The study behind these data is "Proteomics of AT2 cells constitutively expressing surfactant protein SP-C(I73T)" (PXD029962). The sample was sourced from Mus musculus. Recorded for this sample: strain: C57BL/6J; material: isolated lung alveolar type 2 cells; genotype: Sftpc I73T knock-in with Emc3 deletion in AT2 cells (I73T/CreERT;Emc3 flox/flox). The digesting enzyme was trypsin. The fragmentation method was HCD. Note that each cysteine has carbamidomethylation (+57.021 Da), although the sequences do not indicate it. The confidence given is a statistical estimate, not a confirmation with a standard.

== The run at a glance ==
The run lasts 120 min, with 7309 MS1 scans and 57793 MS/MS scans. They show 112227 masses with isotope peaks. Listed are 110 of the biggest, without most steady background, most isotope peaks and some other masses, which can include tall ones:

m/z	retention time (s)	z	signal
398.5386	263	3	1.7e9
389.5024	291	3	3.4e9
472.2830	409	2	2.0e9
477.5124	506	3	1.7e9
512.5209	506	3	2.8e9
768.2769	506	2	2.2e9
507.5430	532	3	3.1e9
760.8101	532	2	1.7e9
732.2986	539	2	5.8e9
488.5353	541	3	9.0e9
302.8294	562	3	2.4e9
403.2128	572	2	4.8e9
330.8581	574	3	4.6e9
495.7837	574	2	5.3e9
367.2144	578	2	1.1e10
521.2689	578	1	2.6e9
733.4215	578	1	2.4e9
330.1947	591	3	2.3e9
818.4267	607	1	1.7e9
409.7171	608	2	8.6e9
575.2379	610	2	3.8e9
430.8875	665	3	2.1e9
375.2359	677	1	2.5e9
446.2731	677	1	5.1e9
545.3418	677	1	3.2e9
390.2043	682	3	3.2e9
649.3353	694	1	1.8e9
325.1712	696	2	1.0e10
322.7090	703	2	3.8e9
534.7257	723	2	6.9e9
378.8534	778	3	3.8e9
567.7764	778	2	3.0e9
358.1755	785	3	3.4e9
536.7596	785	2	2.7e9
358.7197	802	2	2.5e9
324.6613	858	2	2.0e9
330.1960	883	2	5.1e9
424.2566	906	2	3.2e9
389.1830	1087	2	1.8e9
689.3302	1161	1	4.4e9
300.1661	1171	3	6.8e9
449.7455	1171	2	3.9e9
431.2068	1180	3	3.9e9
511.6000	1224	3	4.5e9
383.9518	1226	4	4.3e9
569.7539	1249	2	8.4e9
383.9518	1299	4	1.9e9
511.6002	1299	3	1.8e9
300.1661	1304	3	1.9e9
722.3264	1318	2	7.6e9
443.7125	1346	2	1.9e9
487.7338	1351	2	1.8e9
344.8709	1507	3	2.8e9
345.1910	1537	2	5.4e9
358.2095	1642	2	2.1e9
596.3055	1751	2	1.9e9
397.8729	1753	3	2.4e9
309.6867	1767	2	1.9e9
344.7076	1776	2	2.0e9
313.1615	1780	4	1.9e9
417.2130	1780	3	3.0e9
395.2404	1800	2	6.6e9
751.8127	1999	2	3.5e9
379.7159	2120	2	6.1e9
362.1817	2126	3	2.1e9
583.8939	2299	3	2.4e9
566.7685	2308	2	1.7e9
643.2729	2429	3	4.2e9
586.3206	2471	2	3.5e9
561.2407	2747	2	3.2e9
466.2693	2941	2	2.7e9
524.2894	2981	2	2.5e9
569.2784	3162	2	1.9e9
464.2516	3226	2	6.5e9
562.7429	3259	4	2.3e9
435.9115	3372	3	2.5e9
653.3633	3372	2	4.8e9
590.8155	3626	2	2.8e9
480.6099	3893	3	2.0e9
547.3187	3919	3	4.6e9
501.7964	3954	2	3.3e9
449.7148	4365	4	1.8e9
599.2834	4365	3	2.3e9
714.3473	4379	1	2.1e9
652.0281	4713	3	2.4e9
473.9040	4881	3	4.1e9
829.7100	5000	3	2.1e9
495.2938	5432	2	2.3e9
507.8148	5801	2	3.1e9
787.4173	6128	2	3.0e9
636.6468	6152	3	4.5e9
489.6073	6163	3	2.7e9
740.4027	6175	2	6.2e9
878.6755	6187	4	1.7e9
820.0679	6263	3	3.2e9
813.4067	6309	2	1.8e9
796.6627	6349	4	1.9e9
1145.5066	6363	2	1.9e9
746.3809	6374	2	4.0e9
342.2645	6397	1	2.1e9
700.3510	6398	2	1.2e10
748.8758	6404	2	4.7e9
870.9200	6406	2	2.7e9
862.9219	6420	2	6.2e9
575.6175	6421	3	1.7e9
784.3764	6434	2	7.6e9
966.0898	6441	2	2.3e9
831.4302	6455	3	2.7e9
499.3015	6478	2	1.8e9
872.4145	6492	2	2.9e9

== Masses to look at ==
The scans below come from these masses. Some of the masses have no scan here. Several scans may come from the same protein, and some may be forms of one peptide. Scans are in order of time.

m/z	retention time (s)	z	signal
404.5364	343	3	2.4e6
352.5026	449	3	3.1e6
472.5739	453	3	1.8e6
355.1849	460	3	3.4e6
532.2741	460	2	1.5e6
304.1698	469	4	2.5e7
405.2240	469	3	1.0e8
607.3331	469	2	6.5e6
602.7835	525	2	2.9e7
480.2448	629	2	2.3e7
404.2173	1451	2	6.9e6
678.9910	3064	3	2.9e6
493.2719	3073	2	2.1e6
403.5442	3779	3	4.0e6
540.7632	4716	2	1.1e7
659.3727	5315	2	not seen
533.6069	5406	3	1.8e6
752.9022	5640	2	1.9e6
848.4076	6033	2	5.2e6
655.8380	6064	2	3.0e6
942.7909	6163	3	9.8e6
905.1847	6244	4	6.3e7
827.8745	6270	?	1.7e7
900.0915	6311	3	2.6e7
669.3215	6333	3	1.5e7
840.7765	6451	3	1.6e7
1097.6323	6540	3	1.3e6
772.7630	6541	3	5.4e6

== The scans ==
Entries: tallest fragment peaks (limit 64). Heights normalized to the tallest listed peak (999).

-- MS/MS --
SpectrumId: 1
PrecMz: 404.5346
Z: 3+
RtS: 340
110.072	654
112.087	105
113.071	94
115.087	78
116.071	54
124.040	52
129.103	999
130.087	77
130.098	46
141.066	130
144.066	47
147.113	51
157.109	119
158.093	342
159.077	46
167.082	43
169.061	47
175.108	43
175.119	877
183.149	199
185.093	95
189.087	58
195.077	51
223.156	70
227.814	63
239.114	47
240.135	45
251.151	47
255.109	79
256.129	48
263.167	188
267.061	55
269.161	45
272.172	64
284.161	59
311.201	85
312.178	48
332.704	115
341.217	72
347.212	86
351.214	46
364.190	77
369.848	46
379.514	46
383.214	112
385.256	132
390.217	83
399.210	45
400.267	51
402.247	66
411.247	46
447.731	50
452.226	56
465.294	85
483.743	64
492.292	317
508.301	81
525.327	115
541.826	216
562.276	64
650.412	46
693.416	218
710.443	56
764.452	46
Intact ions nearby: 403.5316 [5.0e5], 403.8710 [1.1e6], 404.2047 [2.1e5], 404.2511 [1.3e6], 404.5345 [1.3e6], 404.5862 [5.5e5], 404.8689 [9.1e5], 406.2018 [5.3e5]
Potential peptides:
- NADDDRPPRR (very likely)
Source protein: Eukaryotic translation initiation factor 3 subunit A (Eif3a, P23116)
Assigned peaks: 175.119 y1+; 158.093 a2+; 263.167 y4++; 157.109 y1-H2O+; 525.327 y4+; 332.704 y5-NH3++; 112.087 immonium R-NH3; 390.217 y6-NH3++; 508.301 y4-NH3+; 341.217 y5++; 447.731 y7-NH3++; 169.061 b2-NH3+; 351.214 internal-RPP; 411.247 y3-NH3+

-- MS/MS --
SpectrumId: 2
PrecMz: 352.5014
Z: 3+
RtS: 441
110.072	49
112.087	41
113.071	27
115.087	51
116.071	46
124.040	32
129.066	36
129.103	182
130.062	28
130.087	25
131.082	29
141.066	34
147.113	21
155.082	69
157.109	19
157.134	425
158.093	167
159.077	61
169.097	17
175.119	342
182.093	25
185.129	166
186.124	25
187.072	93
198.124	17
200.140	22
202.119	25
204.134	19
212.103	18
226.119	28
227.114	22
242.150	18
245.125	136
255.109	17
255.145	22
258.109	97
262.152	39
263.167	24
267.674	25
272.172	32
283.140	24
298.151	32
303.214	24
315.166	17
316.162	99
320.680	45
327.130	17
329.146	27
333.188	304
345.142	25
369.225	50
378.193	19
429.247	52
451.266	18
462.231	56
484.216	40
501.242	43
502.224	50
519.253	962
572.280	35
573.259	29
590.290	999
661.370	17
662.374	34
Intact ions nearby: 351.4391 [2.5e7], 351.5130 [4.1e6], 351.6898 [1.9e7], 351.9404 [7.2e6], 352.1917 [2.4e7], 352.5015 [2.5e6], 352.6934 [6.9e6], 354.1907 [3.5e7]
Relative to scan 1, the neutral mass is about 156.10 Da lighter. The peaks in common include scan 1's y1+. Shifted by that mass, divided by the ion's charge: that scan's y4+ to 369.225 (y3+ here), y5++ to 263.167 (y4++ here).
Potential peptides:
- NADDDRPPR (very likely)
Source protein: Eukaryotic translation initiation factor 3 subunit A (Eif3a, P23116)
Assigned peaks: 175.119 y1+; 158.093 a2+; 369.225 y3+; 320.680 y5++; 112.087 immonium R-NH3; 272.172 y2+; 263.167 y4++; 255.145 y2-NH3+; 157.109 y1-H2O+; 378.193 y6++

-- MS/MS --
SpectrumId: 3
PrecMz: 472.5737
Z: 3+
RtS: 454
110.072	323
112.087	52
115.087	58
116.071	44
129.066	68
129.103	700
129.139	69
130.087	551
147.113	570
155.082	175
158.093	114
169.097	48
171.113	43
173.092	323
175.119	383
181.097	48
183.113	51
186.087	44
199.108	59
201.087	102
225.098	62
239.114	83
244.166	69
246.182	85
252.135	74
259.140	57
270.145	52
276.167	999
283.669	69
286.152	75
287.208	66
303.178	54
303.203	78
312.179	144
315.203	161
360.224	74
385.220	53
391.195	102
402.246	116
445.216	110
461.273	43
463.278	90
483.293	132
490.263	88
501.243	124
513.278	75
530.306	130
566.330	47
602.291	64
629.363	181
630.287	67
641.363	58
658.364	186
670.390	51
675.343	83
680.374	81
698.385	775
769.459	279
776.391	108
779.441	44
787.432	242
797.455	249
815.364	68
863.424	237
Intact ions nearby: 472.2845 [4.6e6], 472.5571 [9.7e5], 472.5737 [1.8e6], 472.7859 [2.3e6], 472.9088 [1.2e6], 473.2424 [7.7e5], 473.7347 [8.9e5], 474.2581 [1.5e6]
Potential peptides:
- SRQEEQGAQVQR (very likely)
Source protein: Calcium-binding and coiled-coil domain-containing protein 1 (Calcoco1, Q8CGU1)
Assigned peaks: 175.119 y1+; 658.364 y6+; 530.306 y4+; 501.243 b4+; 402.246 y3+; 158.093 y1-NH3+; 513.278 y4-NH3+; 286.152 y2-NH3+; 815.364 b7+; 630.287 b5+; 602.291 a5+; 303.178 y2+; 385.220 y3-NH3+; 112.087 immonium R-NH3

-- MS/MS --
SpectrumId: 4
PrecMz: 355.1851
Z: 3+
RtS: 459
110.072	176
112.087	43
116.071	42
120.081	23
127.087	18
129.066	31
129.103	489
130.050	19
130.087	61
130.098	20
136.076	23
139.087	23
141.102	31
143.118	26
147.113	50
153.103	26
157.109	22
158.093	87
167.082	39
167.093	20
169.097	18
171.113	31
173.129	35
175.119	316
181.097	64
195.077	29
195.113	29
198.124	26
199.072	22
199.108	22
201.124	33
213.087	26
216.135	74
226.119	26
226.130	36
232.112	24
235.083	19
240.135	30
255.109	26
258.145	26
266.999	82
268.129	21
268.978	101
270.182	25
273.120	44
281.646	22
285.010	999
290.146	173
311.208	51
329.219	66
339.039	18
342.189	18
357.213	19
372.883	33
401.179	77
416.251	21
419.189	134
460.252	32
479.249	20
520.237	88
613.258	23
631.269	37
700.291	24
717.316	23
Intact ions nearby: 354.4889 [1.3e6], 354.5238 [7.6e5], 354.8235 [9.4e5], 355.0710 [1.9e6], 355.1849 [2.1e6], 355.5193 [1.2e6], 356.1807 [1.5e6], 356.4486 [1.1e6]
Potential peptides:
- SKLSQTEDR (near certain)
Source protein: Disks large homolog 1 (Dlg1, Q811D0)
Assigned peaks: 175.119 y1+; 290.146 y2+; 419.189 y3+; 520.237 y4+; 158.093 y1-NH3+; 401.179 y3-H2O+; 216.135 b2+; 329.219 b3+; 311.208 b3-H2O+; 273.120 y2-NH3+; 112.087 immonium R-NH3; 631.269 y5-NH3+; 198.124 b2-H2O+; 717.316 y6-H2O+; 199.108 b2-NH3+; 157.109 y1-H2O+; 416.251 b4+

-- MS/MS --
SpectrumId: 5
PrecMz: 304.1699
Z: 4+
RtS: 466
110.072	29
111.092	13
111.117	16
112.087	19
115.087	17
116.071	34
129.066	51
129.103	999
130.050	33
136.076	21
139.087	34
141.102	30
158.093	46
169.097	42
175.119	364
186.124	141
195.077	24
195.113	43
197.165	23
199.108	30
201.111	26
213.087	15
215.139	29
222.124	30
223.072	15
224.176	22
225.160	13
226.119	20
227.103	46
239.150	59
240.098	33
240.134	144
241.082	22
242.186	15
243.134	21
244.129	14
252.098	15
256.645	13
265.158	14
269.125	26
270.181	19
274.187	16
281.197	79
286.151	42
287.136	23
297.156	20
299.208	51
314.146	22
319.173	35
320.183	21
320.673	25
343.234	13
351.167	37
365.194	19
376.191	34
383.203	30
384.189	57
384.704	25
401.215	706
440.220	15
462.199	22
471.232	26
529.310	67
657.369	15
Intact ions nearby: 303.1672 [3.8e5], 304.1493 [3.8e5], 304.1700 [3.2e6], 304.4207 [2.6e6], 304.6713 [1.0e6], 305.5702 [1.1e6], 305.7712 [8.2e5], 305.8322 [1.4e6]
Potential peptides:
- GKLEEQKPER (near certain)
Source protein: Translationally-controlled tumor protein (Tpt1, P63028)
Assigned peaks: 401.215 y3+; 175.119 y1+; 186.124 b2+; 281.197 b3-H2O+; 529.310 y4+; 384.189 y3-NH3+; 299.208 b3+; 227.103 internal-PE; 158.093 y1-NH3+; 286.151 y2-H2O+; 169.097 b2-NH3+; 383.203 y3-H2O+; 141.102 b3-H2O++; 199.108 internal-PE-CO; 215.139 internal-LE-CO; 201.111 y3++; 320.673 y5-NH3++; 384.704 y6-H2O++; 287.136 y2-NH3+; 243.134 internal-LE; 320.183 y5-H2O++; 112.087 immonium R-NH3; 242.186 internal-KL; 657.369 y5+; 265.158 y4++; 256.645 y4-NH3++

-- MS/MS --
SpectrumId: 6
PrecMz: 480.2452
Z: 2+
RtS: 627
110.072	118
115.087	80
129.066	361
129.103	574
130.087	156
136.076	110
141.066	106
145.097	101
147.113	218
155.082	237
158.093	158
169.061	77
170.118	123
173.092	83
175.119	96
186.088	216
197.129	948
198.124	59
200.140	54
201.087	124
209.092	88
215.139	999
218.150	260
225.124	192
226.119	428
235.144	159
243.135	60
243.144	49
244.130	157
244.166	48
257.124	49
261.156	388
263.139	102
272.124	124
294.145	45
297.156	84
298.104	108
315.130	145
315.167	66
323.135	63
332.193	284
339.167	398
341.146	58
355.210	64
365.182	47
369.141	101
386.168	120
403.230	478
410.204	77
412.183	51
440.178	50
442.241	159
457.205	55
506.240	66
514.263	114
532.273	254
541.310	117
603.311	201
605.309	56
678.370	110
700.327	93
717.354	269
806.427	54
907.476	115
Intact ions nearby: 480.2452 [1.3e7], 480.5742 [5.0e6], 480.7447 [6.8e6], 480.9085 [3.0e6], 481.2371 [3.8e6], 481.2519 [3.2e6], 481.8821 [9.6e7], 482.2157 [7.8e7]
Potential peptides:
- EINAEAANK (near certain)
Source protein: BPI fold-containing family B member 1 (Bpifb1, Q61114)
Assigned peaks: 215.139 a2+; 129.103 y1-H2O+; 403.230 y4+; 339.167 b3-H2O+; 261.156 y2+; 332.193 y3+; 717.354 y7+; 532.273 y5+; 147.113 y1+; 186.088 internal-NA; 603.311 y6+; 225.124 b2-H2O+; 158.093 internal-NA-CO; 244.130 y2-NH3+; 130.087 y1-NH3+; 315.130 internal-NAE; 201.087 internal-AE; 272.124 internal-AEA; 386.168 internal-NAEA; 514.263 y5-H2O+; 700.327 y7-NH3+; 173.092 internal-AE-CO; 410.204 b4-H2O+; 315.167 y3-NH3+; 243.135 b2+; 243.144 y2-H2O+; 257.124 internal-AAN

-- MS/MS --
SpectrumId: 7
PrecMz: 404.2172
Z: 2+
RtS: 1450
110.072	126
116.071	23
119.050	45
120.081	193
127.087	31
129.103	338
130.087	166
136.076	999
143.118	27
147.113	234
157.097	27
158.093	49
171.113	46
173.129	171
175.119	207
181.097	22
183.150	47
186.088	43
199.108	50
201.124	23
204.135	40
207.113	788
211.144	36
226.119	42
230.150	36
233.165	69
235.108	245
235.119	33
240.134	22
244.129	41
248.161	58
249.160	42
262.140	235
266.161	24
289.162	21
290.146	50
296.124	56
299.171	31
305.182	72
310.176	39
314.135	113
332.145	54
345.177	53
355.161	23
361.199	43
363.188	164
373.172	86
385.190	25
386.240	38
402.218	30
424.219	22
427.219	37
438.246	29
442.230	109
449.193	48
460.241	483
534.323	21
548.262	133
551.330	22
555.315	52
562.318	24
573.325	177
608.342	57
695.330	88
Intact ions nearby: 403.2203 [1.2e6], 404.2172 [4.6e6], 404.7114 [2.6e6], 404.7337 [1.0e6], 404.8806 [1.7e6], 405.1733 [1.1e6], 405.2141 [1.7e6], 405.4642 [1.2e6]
Potential peptides:
- AYLPTDK (near certain)
Source protein: Ubiquitin-like-conjugating enzyme ATG3 (Atg3, Q9CPX6)
Assigned peaks: 136.076 immonium Y; 207.113 a2+; 460.241 y4+; 129.103 y1-H2O+; 235.108 b2+; 262.140 y2+; 147.113 y1+; 573.325 y5+; 130.087 y1-NH3+; 363.188 y3+; 314.135 internal-PTD; 442.230 y4-H2O+; 296.124 internal-PTD-H2O; 345.177 y3-H2O+; 555.315 y5-H2O+; 199.108 internal-PT; 183.150 internal-LP-CO; 171.113 internal-PT-CO; 244.129 y2-H2O+; 427.219 internal-LPTD; 211.144 internal-LP; 181.097 internal-PT-H2O

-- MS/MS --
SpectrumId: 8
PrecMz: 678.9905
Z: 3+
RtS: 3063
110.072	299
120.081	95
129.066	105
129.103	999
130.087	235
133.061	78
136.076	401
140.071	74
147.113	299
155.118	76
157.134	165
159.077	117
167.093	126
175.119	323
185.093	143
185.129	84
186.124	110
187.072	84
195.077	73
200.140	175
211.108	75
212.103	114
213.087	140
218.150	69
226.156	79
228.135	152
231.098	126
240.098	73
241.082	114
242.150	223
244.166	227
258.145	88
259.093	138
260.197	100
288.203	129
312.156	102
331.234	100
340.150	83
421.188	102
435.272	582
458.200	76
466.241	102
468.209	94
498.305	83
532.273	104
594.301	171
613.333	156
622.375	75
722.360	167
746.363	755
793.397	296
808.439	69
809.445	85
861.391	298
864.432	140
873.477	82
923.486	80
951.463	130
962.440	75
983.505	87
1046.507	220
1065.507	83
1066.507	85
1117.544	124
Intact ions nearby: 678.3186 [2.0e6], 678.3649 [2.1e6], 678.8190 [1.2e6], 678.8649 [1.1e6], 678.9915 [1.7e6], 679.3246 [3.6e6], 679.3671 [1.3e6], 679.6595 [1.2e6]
Potential peptides:
- EEVQAGVDAANSAAQQYQR (near certain)
Source protein: Ras GTPase-activating-like protein IQGAP1 (Iqgap1, Q9JKF1)
Assigned peaks: 136.076 immonium Y; 175.119 y1+; 793.397 y6+; 594.301 y4+; 722.360 y5+; 228.135 internal-AGV; 864.432 y7+; 259.093 b2+; 951.463 y8+; 231.098 a2+; 241.082 b2-H2O+; 466.241 y3+; 468.209 b4-H2O+; 1066.507 y9+ isotope; 1065.507 y9+; 340.150 b3-H2O+

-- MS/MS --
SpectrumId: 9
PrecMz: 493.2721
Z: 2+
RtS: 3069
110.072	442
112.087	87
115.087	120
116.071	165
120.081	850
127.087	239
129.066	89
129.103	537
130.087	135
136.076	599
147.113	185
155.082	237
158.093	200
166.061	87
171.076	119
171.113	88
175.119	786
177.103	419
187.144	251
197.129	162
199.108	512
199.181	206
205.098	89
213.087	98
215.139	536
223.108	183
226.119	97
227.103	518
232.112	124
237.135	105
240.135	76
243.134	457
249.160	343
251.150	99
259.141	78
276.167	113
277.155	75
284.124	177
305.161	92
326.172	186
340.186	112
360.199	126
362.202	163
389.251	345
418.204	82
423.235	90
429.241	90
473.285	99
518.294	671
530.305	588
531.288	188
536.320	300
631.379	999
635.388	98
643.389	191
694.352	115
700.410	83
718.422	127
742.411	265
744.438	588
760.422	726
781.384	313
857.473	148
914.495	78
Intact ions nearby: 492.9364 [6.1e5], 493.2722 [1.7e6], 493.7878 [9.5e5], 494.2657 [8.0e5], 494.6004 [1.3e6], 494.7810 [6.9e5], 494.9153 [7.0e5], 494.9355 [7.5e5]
Potential peptides:
- AGPELELTR (near certain)
Source protein: Conserved oligomeric Golgi complex subunit 7 (Cog7, Q3UM29)
Assigned peaks: 631.379 y5+; 175.119 y1+; 760.422 y6+; 518.294 y4+; 389.251 y3+; 742.411 y6-H2O+; 158.093 y1-NH3+; 284.124 internal-GPE; 857.473 y7+; 276.167 y2+; 340.186 internal-PEL; 226.119 b3+; 429.241 y7++; 129.066 b2+; 112.087 immonium R-NH3; 259.141 y2-NH3+; 914.495 y8+

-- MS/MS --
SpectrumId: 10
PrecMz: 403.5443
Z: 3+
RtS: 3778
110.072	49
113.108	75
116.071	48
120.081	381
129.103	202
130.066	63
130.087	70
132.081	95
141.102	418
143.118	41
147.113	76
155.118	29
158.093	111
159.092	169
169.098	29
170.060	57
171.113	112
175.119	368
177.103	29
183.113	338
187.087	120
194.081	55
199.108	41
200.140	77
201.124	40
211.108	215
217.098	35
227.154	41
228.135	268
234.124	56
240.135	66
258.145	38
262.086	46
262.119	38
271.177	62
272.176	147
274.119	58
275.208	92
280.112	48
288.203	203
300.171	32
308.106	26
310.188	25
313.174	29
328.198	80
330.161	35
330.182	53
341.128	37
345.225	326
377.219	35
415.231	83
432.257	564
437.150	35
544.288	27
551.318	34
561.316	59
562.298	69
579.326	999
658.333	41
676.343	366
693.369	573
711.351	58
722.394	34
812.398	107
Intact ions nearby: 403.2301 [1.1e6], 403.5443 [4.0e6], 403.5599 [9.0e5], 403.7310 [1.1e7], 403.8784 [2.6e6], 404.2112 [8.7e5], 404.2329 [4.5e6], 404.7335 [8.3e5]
Potential peptides:
- LWPTCFEKK (very likely)
Source protein: Aldose reductase-related protein 2 (Akr1b8, P45377)
Assigned peaks: 120.081 immonium F; 129.103 y1-H2O+; 159.092 immonium W; 272.176 a2+; 812.398 y6+; 275.208 y2+; 147.113 y1+; 130.087 y1-NH3+; 711.351 y5+; 551.318 y4+; 300.171 b2+

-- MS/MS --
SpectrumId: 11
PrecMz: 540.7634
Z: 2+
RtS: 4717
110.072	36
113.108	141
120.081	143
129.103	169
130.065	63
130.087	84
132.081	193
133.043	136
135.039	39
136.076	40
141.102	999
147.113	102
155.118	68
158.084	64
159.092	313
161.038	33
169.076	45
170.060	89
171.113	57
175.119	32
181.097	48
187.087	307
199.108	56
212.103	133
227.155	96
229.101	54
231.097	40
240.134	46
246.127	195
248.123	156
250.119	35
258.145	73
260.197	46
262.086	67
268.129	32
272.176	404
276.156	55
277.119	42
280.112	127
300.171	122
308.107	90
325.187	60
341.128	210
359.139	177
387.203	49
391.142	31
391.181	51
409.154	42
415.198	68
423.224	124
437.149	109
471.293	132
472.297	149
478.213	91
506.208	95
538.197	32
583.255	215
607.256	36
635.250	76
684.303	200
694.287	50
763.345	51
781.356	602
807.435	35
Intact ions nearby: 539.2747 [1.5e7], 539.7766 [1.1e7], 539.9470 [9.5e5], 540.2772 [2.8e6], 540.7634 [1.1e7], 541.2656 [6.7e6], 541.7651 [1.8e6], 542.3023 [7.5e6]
Compared with scan 10, the neutral mass is about 128.10 Da lighter. Recurring here: scan 10's b2+ and y1+. Moved by the same mass: that scan's y4+ to 423.224 (y3+ here), y5+ to 583.255 (y4+ here), y6+ to 684.303 (y5+ here).
Potential peptides:
- LWPTCFEK (near certain)
Source protein: Aldose reductase-related protein 2 (Akr1b8, P45377)
Assigned peaks: 781.356 y6+; 272.176 a2+; 159.092 immonium W; 583.255 y4+; 341.128 internal-PTC-H2O; 684.303 y5+; 359.139 internal-PTC; 129.103 y1-H2O+; 120.081 immonium F; 133.043 immonium C(cam); 423.224 y3+; 300.171 b2+; 437.149 internal-CFE; 147.113 y1+; 506.208 internal-PTCF; 130.087 y1-NH3+; 635.250 internal-PTCFE; 258.145 y2-H2O+; 276.156 y2+; 391.181 y6++; 763.345 y6-H2O+; 409.154 internal-TCF; 538.197 internal-TCFE; 391.142 internal-TCF-H2O

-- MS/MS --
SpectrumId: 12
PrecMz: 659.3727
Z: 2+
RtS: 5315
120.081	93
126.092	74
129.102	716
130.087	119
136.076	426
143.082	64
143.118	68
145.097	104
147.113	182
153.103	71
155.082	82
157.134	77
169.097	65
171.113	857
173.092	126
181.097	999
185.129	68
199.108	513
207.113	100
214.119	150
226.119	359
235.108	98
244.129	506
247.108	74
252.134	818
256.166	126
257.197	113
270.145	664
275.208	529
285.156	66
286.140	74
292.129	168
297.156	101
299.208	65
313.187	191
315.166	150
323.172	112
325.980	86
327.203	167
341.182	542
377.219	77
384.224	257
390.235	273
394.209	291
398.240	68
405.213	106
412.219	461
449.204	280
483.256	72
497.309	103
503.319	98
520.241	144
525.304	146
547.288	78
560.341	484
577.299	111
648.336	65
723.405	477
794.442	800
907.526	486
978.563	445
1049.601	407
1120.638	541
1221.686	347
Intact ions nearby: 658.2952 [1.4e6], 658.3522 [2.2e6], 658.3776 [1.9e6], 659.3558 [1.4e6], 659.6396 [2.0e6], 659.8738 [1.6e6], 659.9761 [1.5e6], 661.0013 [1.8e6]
Potential peptides:
- LGAPALTSRQFR isolated at M+1 (long shot)
- LGAPALTSRQ[Deamidated]FR (long shot)
- NLRLMLAGSSQK (long shot)
Source protein: Serine hydroxymethyltransferase, mitochondrial (Shmt2, Q9CZN7), if the peptide is right
Assigned peaks (best match): 171.113 b2+; 794.442 y6+; 907.526 y7+; 978.563 y8+; 120.081 immonium F; 153.103 b2-H2O+; 143.118 a2+

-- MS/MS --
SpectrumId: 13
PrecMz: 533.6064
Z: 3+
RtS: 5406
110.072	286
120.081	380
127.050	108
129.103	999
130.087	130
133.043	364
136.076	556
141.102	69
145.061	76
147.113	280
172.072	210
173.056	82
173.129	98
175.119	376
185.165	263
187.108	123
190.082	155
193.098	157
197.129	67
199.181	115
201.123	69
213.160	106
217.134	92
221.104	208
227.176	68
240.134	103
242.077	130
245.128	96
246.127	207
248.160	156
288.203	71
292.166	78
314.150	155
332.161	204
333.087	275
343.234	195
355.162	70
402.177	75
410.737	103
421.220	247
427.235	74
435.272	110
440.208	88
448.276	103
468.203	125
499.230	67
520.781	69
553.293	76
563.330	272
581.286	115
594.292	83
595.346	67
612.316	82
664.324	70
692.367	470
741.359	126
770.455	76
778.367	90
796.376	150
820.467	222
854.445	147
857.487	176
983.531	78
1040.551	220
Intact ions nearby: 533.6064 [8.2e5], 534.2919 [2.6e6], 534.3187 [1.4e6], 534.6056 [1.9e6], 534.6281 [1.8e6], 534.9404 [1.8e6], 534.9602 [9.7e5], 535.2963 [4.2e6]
Potential peptides:
- DGCILGYKEQFLR (near certain)
Source protein: Sortilin (Sort1, Q6PHU5)
Assigned peaks: 136.076 immonium Y; 692.367 y5+; 120.081 immonium F; 175.119 y1+; 133.043 immonium C(cam); 333.087 b3+; 563.330 y4+; 820.467 y6+; 1040.551 y8+; 435.272 y3+; 410.737 y6++; 173.056 b2+; 983.531 y7+; 145.061 a2+; 288.203 y2+; 520.781 y8++
Apparently also in the isolation window: IPSWQIPVK/2 at m/z 534.32, with 147.113 y1+; 343.234 y3+; 612.316 b5+; 770.455 y6+; 857.487 y7+

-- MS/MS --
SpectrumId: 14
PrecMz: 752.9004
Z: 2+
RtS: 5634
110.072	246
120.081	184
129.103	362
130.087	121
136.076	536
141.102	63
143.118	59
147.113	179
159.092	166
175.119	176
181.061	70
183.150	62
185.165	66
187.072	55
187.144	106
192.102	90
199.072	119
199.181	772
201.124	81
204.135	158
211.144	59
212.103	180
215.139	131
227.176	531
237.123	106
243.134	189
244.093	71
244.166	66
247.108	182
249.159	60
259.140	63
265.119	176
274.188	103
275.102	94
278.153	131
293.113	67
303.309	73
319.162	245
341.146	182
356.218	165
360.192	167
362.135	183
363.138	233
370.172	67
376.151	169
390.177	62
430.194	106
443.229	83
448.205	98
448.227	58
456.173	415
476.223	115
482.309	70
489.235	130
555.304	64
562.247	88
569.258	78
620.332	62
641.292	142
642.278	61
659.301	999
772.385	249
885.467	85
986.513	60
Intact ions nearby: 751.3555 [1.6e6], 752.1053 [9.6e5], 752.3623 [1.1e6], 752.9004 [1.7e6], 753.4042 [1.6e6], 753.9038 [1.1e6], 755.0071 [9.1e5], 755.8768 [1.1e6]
Potential peptides:
- ILEYTLLPNEN[Deamidated]GK (near certain)
Source protein: BPI fold-containing family B member 1 (Bpifb1, Q61114)
Assigned peaks: 659.301 y6+; 199.181 a2+; 136.076 immonium Y; 227.176 b2+; 456.173 internal-PNEN[Deamidated]; 129.103 y1-H2O+; 772.385 y7+; 319.162 y3+; 243.134 internal-LE; 341.146 internal-PNE; 247.108 internal-YT-H2O; 212.103 internal-PN; 147.113 y1+; 265.119 internal-YT; 356.218 b3+; 204.135 y2+; 641.292 y6-H2O+; 215.139 internal-TL; 130.087 y1-NH3+; 237.123 internal-YT-CO; 187.144 internal-TL-CO; 430.194 y4-H2O+; 448.205 y4+; 275.102 internal-EY-H2O; 562.247 y5+; 885.467 y8+; 244.093 internal-NE; 293.113 internal-EY; 620.332 b5+; 183.150 internal-LP-CO; 642.278 y6-NH3+; 986.513 y9+; 211.144 internal-LP

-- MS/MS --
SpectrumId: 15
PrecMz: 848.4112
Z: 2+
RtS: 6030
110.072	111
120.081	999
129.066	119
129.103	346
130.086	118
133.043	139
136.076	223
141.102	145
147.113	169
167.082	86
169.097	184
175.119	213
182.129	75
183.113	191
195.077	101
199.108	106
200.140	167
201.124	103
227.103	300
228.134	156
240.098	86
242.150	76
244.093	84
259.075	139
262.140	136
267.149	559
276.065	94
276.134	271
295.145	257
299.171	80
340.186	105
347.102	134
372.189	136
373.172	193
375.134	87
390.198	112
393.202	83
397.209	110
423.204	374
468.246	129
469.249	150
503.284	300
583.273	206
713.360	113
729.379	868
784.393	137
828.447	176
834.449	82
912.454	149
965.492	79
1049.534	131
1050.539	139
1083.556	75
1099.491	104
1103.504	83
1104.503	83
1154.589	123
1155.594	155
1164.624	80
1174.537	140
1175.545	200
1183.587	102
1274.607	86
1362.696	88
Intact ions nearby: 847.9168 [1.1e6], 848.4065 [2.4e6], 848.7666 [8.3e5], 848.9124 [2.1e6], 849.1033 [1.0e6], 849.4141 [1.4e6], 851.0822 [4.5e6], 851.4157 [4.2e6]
Potential peptides:
- FFQVACDVPELQDK (near certain)
Source protein: Ras GTPase-activating-like protein IQGAP1 (Iqgap1, Q9JKF1)
Assigned peaks: 120.081 immonium F; 729.379 y6+; 267.149 a2+; 423.204 b3+; 129.103 y1-H2O+; 227.103 internal-PE; 503.284 y4+; 276.134 internal-FQ; 295.145 b2+; 583.273 internal-PELQD; 1175.545 y10+ isotope; 373.172 y3-NH3+; 828.447 y7+; 147.113 y1+; 200.140 internal-QV-CO; 228.134 internal-QV; 1174.537 y10+; 133.043 immonium C(cam); 372.189 y3-H2O+; 262.140 y2+; 347.102 internal-ACD; 468.246 internal-PELQ; 130.086 y1-NH3+; 390.198 y3+; 199.108 internal-PE-CO; 340.186 internal-PEL; 276.065 internal-CD; 375.134 internal-CDV; 244.093 internal-QD; 1104.503 y9+ isotope; 1103.504 y9+; 299.171 internal-QVA; 242.150 internal-LQ

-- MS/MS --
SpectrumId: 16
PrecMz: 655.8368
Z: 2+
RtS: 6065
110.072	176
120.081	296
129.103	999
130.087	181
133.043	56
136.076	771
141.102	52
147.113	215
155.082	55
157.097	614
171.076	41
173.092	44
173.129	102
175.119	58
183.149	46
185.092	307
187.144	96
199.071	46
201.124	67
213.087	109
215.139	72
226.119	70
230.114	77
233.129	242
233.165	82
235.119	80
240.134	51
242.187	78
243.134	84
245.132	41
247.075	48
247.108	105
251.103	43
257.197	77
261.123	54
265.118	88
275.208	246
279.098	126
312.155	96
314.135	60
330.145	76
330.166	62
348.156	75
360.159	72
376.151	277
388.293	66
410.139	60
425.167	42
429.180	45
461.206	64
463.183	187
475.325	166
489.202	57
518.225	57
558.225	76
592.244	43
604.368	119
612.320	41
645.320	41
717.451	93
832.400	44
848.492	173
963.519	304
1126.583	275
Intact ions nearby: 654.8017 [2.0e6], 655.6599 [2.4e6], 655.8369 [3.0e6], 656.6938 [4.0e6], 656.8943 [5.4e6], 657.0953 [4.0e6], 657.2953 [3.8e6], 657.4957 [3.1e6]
Potential peptides:
- SPYDMLESIKK (near certain)
Source protein: Annexin A2 (Anxa2, P07356)
Assigned peaks: 129.103 y1-H2O+; 136.076 immonium Y; 157.097 a2+; 185.092 b2+; 963.519 y8+; 376.151 internal-PYD; 1126.583 y9+; 275.208 y2+; 233.129 internal-PY-CO; 147.113 y1+; 463.183 b4+; 130.087 y1-NH3+; 848.492 y7+; 475.325 y4+; 279.098 internal-YD; 604.368 y5+; 173.129 internal-SI-CO; 312.155 internal-LES-H2O; 717.451 y6+; 243.134 internal-LE; 242.187 internal-IK; 257.197 y2-H2O+; 330.145 b3-H2O+; 348.156 b3+; 215.139 internal-LE-CO; 360.159 internal-DML; 201.124 internal-SI; 388.293 y3+; 461.206 internal-MLES; 330.166 internal-LES; 410.139 internal-YDM; 489.202 internal-DMLE; 261.123 internal-PY; 247.075 internal-DM; 251.103 internal-YD-CO; 245.132 internal-ML; 612.320 y10++

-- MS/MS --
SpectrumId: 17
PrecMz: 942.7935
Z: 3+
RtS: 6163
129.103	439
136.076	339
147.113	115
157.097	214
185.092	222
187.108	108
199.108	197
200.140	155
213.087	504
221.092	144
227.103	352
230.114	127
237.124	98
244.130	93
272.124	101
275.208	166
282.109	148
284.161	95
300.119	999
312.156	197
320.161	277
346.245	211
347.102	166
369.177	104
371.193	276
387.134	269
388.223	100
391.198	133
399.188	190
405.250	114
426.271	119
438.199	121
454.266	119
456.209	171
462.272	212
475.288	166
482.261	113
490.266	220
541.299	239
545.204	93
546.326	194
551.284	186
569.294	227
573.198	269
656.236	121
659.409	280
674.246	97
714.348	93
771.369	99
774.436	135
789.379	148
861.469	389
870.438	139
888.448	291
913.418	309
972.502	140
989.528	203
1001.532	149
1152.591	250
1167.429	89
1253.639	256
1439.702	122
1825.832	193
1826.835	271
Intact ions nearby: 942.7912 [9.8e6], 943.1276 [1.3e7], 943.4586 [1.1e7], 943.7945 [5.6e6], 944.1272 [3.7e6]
Potential peptides:
- SPDVGLYGVIPECGETYQSDLAEAKK (near certain)
Source protein: Ras GTPase-activating-like protein IQGAP1 (Iqgap1, Q9JKF1)
Assigned peaks: 300.119 b3+; 213.087 internal-PD; 129.103 y1-H2O+; 861.469 y8+; 227.103 internal-PE; 136.076 immonium Y; 913.418 y16++; 888.448 b9+; 659.409 y6+; 320.161 internal-YGV; 371.193 a4+; 1826.835 y16+ isotope; 387.134 internal-PEC; 573.198 internal-PECGE; 1253.639 y11+; 1152.591 y10+; 541.299 a6+; 569.294 b6+; 185.092 b2+; 157.097 a2+; 346.245 y3+; 989.528 y9+; 199.108 internal-PE-CO; 312.156 internal-PDV; 546.326 y5+; 1825.832 y16+; 399.188 b4+; 551.284 b6-H2O+; 456.209 b5+; 275.208 y2+; 347.102 internal-ECG; 475.288 y4+; 200.140 internal-AK; 1001.532 b10+; 789.379 b8+; 282.109 b3-H2O+; 221.092 internal-YG; 972.502 y9-NH3+; 870.438 b9-H2O+; 774.436 y7+; 391.198 internal-GLYG; 1439.702 y13+; 438.199 b5-H2O+; 147.113 y1+; 482.261 internal-PDVGL; 369.177 internal-PDVG; 272.124 a3+; 771.369 b8-H2O+; 674.246 internal-PECGET; 714.348 b7-H2O+

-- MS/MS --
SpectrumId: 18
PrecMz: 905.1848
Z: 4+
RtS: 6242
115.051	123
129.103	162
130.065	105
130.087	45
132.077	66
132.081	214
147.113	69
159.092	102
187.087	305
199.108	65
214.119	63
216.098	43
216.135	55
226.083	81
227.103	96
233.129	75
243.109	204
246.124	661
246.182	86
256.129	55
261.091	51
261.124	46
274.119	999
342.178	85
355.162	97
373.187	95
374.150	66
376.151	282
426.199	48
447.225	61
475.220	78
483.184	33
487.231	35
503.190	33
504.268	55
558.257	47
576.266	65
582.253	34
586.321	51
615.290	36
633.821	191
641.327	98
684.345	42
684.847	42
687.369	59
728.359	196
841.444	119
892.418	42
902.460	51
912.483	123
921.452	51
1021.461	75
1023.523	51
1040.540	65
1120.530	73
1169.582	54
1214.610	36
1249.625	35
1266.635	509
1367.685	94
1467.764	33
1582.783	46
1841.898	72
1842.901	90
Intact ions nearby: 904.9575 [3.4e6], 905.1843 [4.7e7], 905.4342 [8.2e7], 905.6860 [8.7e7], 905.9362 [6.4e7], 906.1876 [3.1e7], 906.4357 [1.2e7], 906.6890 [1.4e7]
Potential peptides:
- SWVNQMESQTGEASKLPYDVTPEQALSHEEVK (near certain)
Source protein: Ras GTPase-activating-like protein IQGAP1 (Iqgap1, Q9JKF1)
Assigned peaks: 274.119 b2+; 246.124 a2+; 1266.635 y11+; 376.151 internal-PYD; 243.109 internal-NQ; 728.359 y6+; 633.821 y11++; 129.103 y1-H2O+; 912.483 y8+; 841.444 y7+; 159.092 immonium W; 641.327 y5+; 355.162 internal-PEQ; 227.103 internal-PE; 373.187 b3+; 1367.685 y12+; 1842.901 y16+ isotope; 246.182 y2+; 342.178 internal-VNQ; 475.220 internal-PYDV; 233.129 internal-PY-CO; 1841.898 y16+; 147.113 y1+; 374.150 internal-NQM; 576.266 internal-PYDVT; 199.108 internal-TP; 1040.540 y9+; 214.119 internal-VN; 216.135 internal-SK; 504.268 y4+; 1169.582 y10+; 921.452 y16++; 261.091 internal-ME; 426.199 internal-PEQA; 261.124 internal-PY; 130.087 y1-NH3+; 216.098 internal-SQ; 684.847 y12++ isotope; 684.345 y12++; 615.290 b5+; 487.231 b4+; 503.190 internal-NQME; 483.184 internal-SHEE

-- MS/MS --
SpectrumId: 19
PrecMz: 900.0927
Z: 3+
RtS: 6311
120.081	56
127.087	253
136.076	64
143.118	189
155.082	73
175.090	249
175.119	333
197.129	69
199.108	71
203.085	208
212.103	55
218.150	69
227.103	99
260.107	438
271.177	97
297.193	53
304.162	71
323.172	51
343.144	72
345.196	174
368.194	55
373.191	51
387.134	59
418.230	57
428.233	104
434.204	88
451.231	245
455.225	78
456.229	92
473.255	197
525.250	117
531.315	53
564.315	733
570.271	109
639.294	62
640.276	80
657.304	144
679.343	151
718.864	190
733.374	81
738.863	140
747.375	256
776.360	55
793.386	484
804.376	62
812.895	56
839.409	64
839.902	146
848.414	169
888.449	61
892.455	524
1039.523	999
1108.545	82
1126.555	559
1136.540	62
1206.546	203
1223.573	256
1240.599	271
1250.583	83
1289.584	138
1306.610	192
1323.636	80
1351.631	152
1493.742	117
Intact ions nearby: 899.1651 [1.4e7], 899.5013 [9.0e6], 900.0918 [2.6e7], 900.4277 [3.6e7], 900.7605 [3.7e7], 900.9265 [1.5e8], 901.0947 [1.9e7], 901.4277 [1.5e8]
Compared with scan 17, this peptide measures about 128.10 Da lighter. Shared peaks include that scan's b9+. Moved by the same mass: that scan's y5+ to 418.230 (y4+ here), y6+ to 531.315 (y5+ here), y8+ to 733.374 (y7+ here).
Potential peptides:
- SPDVGLYGVIPECGETYQSDLAEAK (toss-up)
- CVPVVCDSSQESEVKSLFEQVDR isolated at M+1 (long shot)
Source protein: Ras GTPase-activating-like protein IQGAP1 (Iqgap1, Q9JKF1), if the peptide is right
Assigned peaks (best match): 733.374 y7+; 218.150 y2+; 136.076 immonium Y; 888.449 b9+; 418.230 y4+; 531.315 y5+

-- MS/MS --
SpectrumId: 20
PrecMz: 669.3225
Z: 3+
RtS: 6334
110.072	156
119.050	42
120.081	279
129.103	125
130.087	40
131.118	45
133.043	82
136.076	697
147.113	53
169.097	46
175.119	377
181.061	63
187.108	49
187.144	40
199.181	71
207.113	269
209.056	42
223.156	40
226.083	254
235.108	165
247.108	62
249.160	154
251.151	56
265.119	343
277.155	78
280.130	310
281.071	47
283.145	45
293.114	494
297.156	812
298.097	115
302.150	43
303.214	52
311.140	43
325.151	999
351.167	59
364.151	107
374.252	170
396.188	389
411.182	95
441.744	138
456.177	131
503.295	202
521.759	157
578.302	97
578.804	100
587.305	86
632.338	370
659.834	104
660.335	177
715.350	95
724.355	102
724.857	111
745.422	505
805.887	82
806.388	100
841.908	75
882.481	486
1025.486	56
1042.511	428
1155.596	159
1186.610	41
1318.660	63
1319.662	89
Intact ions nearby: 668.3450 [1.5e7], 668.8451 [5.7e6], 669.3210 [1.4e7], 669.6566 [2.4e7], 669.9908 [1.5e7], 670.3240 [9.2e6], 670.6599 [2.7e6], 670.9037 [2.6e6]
Potential peptides:
- [Gln->pyro-Glu]-QNVAYEYLCHLEEAKR (near certain)
Source protein: Ras GTPase-activating-like protein IQGAP1 (Iqgap1, Q9JKF1)
Assigned peaks: 325.151 b3+; 297.156 a3+; 136.076 immonium Y; 745.422 y6+; 293.114 internal-YE; 882.481 y7+; 1042.511 y8+; 396.188 b4+; 175.119 y1+; 632.338 y5+; 265.119 internal-YE-CO; 207.113 internal-AY-CO; 226.083 b2+; 503.295 y4+; 374.252 y3+; 235.108 internal-AY; 1155.596 y9+; 521.759 y8++; 110.072 immonium H; 249.160 internal-YL-CO; 441.744 y7++; 456.177 internal-YEY; 298.097 internal-CH; 724.857 y11++ isotope; 364.151 internal-AYE; 659.834 y10++; 724.355 y11++; 578.804 y9++ isotope; 806.388 y12++ isotope; 578.302 y9++; 715.350 y11-H2O++; 411.182 internal-LCH; 1319.662 y10+ isotope; 133.043 immonium C(cam); 805.887 y12++; 277.155 internal-YL; 1318.660 y10+; 251.151 internal-HL; 1025.486 y8-NH3+; 303.214 y2+; 209.056 b2-NH3+; 223.156 internal-HL-CO

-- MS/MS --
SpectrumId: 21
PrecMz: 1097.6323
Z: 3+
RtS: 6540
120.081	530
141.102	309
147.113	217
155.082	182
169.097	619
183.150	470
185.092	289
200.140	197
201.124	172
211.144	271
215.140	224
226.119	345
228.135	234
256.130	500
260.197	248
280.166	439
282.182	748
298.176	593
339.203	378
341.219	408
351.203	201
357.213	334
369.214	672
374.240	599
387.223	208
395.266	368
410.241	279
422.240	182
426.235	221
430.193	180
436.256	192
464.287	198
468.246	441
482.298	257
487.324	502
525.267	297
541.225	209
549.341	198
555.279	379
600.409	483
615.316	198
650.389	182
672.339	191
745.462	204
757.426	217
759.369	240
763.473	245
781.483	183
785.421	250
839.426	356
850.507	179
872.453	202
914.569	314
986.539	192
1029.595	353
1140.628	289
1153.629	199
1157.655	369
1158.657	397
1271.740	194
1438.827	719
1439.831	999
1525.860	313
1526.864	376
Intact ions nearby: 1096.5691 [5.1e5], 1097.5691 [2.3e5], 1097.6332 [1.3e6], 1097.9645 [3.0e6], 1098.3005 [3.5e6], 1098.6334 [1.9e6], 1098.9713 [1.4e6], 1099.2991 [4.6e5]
Potential peptides:
- LTTAPIALSPGALEFGLLSPAIQDSNILLNLK (very likely)
Source protein: BPI fold-containing family B member 1 (Bpifb1, Q61114)
Assigned peaks: 1439.831 y13+ isotope; 282.182 internal-API; 1438.827 y13+; 369.214 b4-H2O+; 374.240 y3+; 298.176 b3-H2O+; 120.081 immonium F; 487.324 y4+; 256.130 internal-SPA; 600.409 y5+; 468.246 internal-PGALE; 341.219 internal-NIL; 1158.657 y10+ isotope; 339.203 internal-PGAL; 1526.864 y14+ isotope; 1157.655 y10+; 395.266 internal-PIAL; 1029.595 y9+; 226.119 internal-PGA; 357.213 y3-NH3+; 914.569 y8+; 1525.860 y14+; 525.267 internal-PAIQD; 1140.628 y10-NH3+; 410.241 internal-PAIQ; 482.298 internal-PIALS; 260.197 y2+; 763.473 b8-H2O+; 215.140 b2+; 147.113 y1+; 387.223 b4+; 615.316 internal-PGALEF; 781.483 b8+; 650.389 b7-H2O+; 430.193 internal-DSNI; 850.507 b9-H2O+

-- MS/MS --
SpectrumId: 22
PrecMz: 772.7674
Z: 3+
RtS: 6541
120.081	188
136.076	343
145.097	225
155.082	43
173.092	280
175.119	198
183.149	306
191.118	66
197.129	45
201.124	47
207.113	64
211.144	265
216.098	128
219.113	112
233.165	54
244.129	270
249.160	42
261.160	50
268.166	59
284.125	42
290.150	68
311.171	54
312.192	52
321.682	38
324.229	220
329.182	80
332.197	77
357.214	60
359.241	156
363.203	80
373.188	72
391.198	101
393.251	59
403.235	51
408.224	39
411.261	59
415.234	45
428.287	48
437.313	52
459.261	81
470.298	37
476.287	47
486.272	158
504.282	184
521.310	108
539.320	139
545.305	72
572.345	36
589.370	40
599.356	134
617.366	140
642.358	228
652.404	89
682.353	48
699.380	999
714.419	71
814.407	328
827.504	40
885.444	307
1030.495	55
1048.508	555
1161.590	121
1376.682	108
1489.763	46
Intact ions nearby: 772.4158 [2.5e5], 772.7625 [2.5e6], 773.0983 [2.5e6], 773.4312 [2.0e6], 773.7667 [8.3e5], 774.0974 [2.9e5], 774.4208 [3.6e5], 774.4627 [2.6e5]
Potential peptides:
- TAAFLLPILSQIYADGPGEALR (very likely)
Source protein: ATP-dependent RNA helicase DDX3X (Ddx3x, Q62167)
Assigned peaks: 699.380 y7+; 1048.508 y10+; 136.076 immonium Y; 814.407 y8+; 885.444 y9+; 183.149 internal-LP-CO; 173.092 b2+; 244.129 b3+; 211.144 internal-LP; 642.358 y6+; 145.097 a2+; 324.229 internal-LLP; 175.119 y1+; 120.081 immonium F; 504.282 b5+; 486.272 b5-H2O+; 359.241 y3+; 617.366 b6+; 539.320 internal-PILSQ; 599.356 b6-H2O+; 216.098 internal-SQ; 1161.590 y11+; 219.113 internal-AF; 1376.682 y13+; 391.198 b4+; 652.404 internal-PILSQI; 363.203 a4+; 329.182 internal-LSQ; 332.197 internal-AFL; 545.305 y5+; 373.188 b4-H2O+; 714.419 b7+; 290.150 internal-AAF; 191.118 internal-AF-CO; 411.261 internal-PILS; 1030.495 y10-H2O+; 311.171 internal-LSQ-H2O; 233.165 internal-FL-CO; 437.313 internal-LLPI; 403.235 internal-AAFL; 261.160 internal-FL; 682.353 y7-NH3+; 201.124 internal-LS; 476.287 a5+; 1489.763 y14+; 155.082 b2-H2O+; 284.125 internal-PGE; 827.504 b8+; 589.370 a6+; 321.682 y6++

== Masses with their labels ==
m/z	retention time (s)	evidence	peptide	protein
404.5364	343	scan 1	NADDDRPPRR	Eif3a
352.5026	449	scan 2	NADDDRPPR	Eif3a
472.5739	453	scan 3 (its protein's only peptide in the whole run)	SRQEEQGAQVQR	Calcoco1 (rests on one peptide)
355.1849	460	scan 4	SKLSQTEDR	Dlg1
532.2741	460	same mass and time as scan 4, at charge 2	SKLSQTEDR	Dlg1
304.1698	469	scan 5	GKLEEQKPER	Tpt1
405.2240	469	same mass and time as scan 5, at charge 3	GKLEEQKPER	Tpt1
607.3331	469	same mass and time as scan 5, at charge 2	GKLEEQKPER	Tpt1
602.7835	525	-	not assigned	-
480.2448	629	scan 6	EINAEAANK	Bpifb1
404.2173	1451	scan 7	AYLPTDK	Atg3
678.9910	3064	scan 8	EEVQAGVDAANSAAQQYQR	Iqgap1
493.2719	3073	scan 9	AGPELELTR	Cog7
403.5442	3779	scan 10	LWPTCFEKK	Akr1b8
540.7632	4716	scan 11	LWPTCFEK	Akr1b8
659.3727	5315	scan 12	LGAPALTSRQFR isolated at M+1 (only a guess)	Shmt2, if the peptide is right
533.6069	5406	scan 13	DGCILGYKEQFLR	Sort1
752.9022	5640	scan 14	ILEYTLLPNEN[Deamidated]GK	Bpifb1
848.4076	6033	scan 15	FFQVACDVPELQDK	Iqgap1
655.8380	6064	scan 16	SPYDMLESIKK	Anxa2
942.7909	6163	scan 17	SPDVGLYGVIPECGETYQSDLAEAKK	Iqgap1
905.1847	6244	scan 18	SWVNQMESQTGEASKLPYDVTPEQALSHEEVK	Iqgap1
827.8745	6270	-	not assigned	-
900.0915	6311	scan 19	SPDVGLYGVIPECGETYQSDLAEAK (uncertain)	Iqgap1, if the peptide is right
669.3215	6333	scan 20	[Gln->pyro-Glu]-QNVAYEYLCHLEEAKR	Iqgap1
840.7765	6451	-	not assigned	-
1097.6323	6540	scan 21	LTTAPIALSPGALEFGLLSPAIQDSNILLNLK	Bpifb1
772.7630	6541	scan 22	TAAFLLPILSQIYADGPGEALR	Ddx3x

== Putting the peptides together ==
- Scans 1 and 2: 2 peptides of Eukaryotic translation initiation factor 3 subunit A (Eif3a, P23116). These scans cover residues 991-1000 of its 1344 residues.
- Scans 6, 14 and 21: 3 peptides of BPI fold-containing family B member 1 (Bpifb1, Q61114). These scans cover residues 217-248, 322-330 and 428-440 of its 474 residues.
- Scans 8, 15, 17, 18 and 20: 5 peptides of Ras GTPase-activating-like protein IQGAP1 (Iqgap1, Q9JKF1). These scans cover residues 37-52, 369-387, 648-673, 1097-1128 and 1265-1278 of its 1657 residues. Scan 19 may belong here too.
- Scans 10 and 11: 2 peptides of Aldose reductase-related protein 2 (Akr1b8, P45377). These scans cover residues 79-87 of its 316 residues.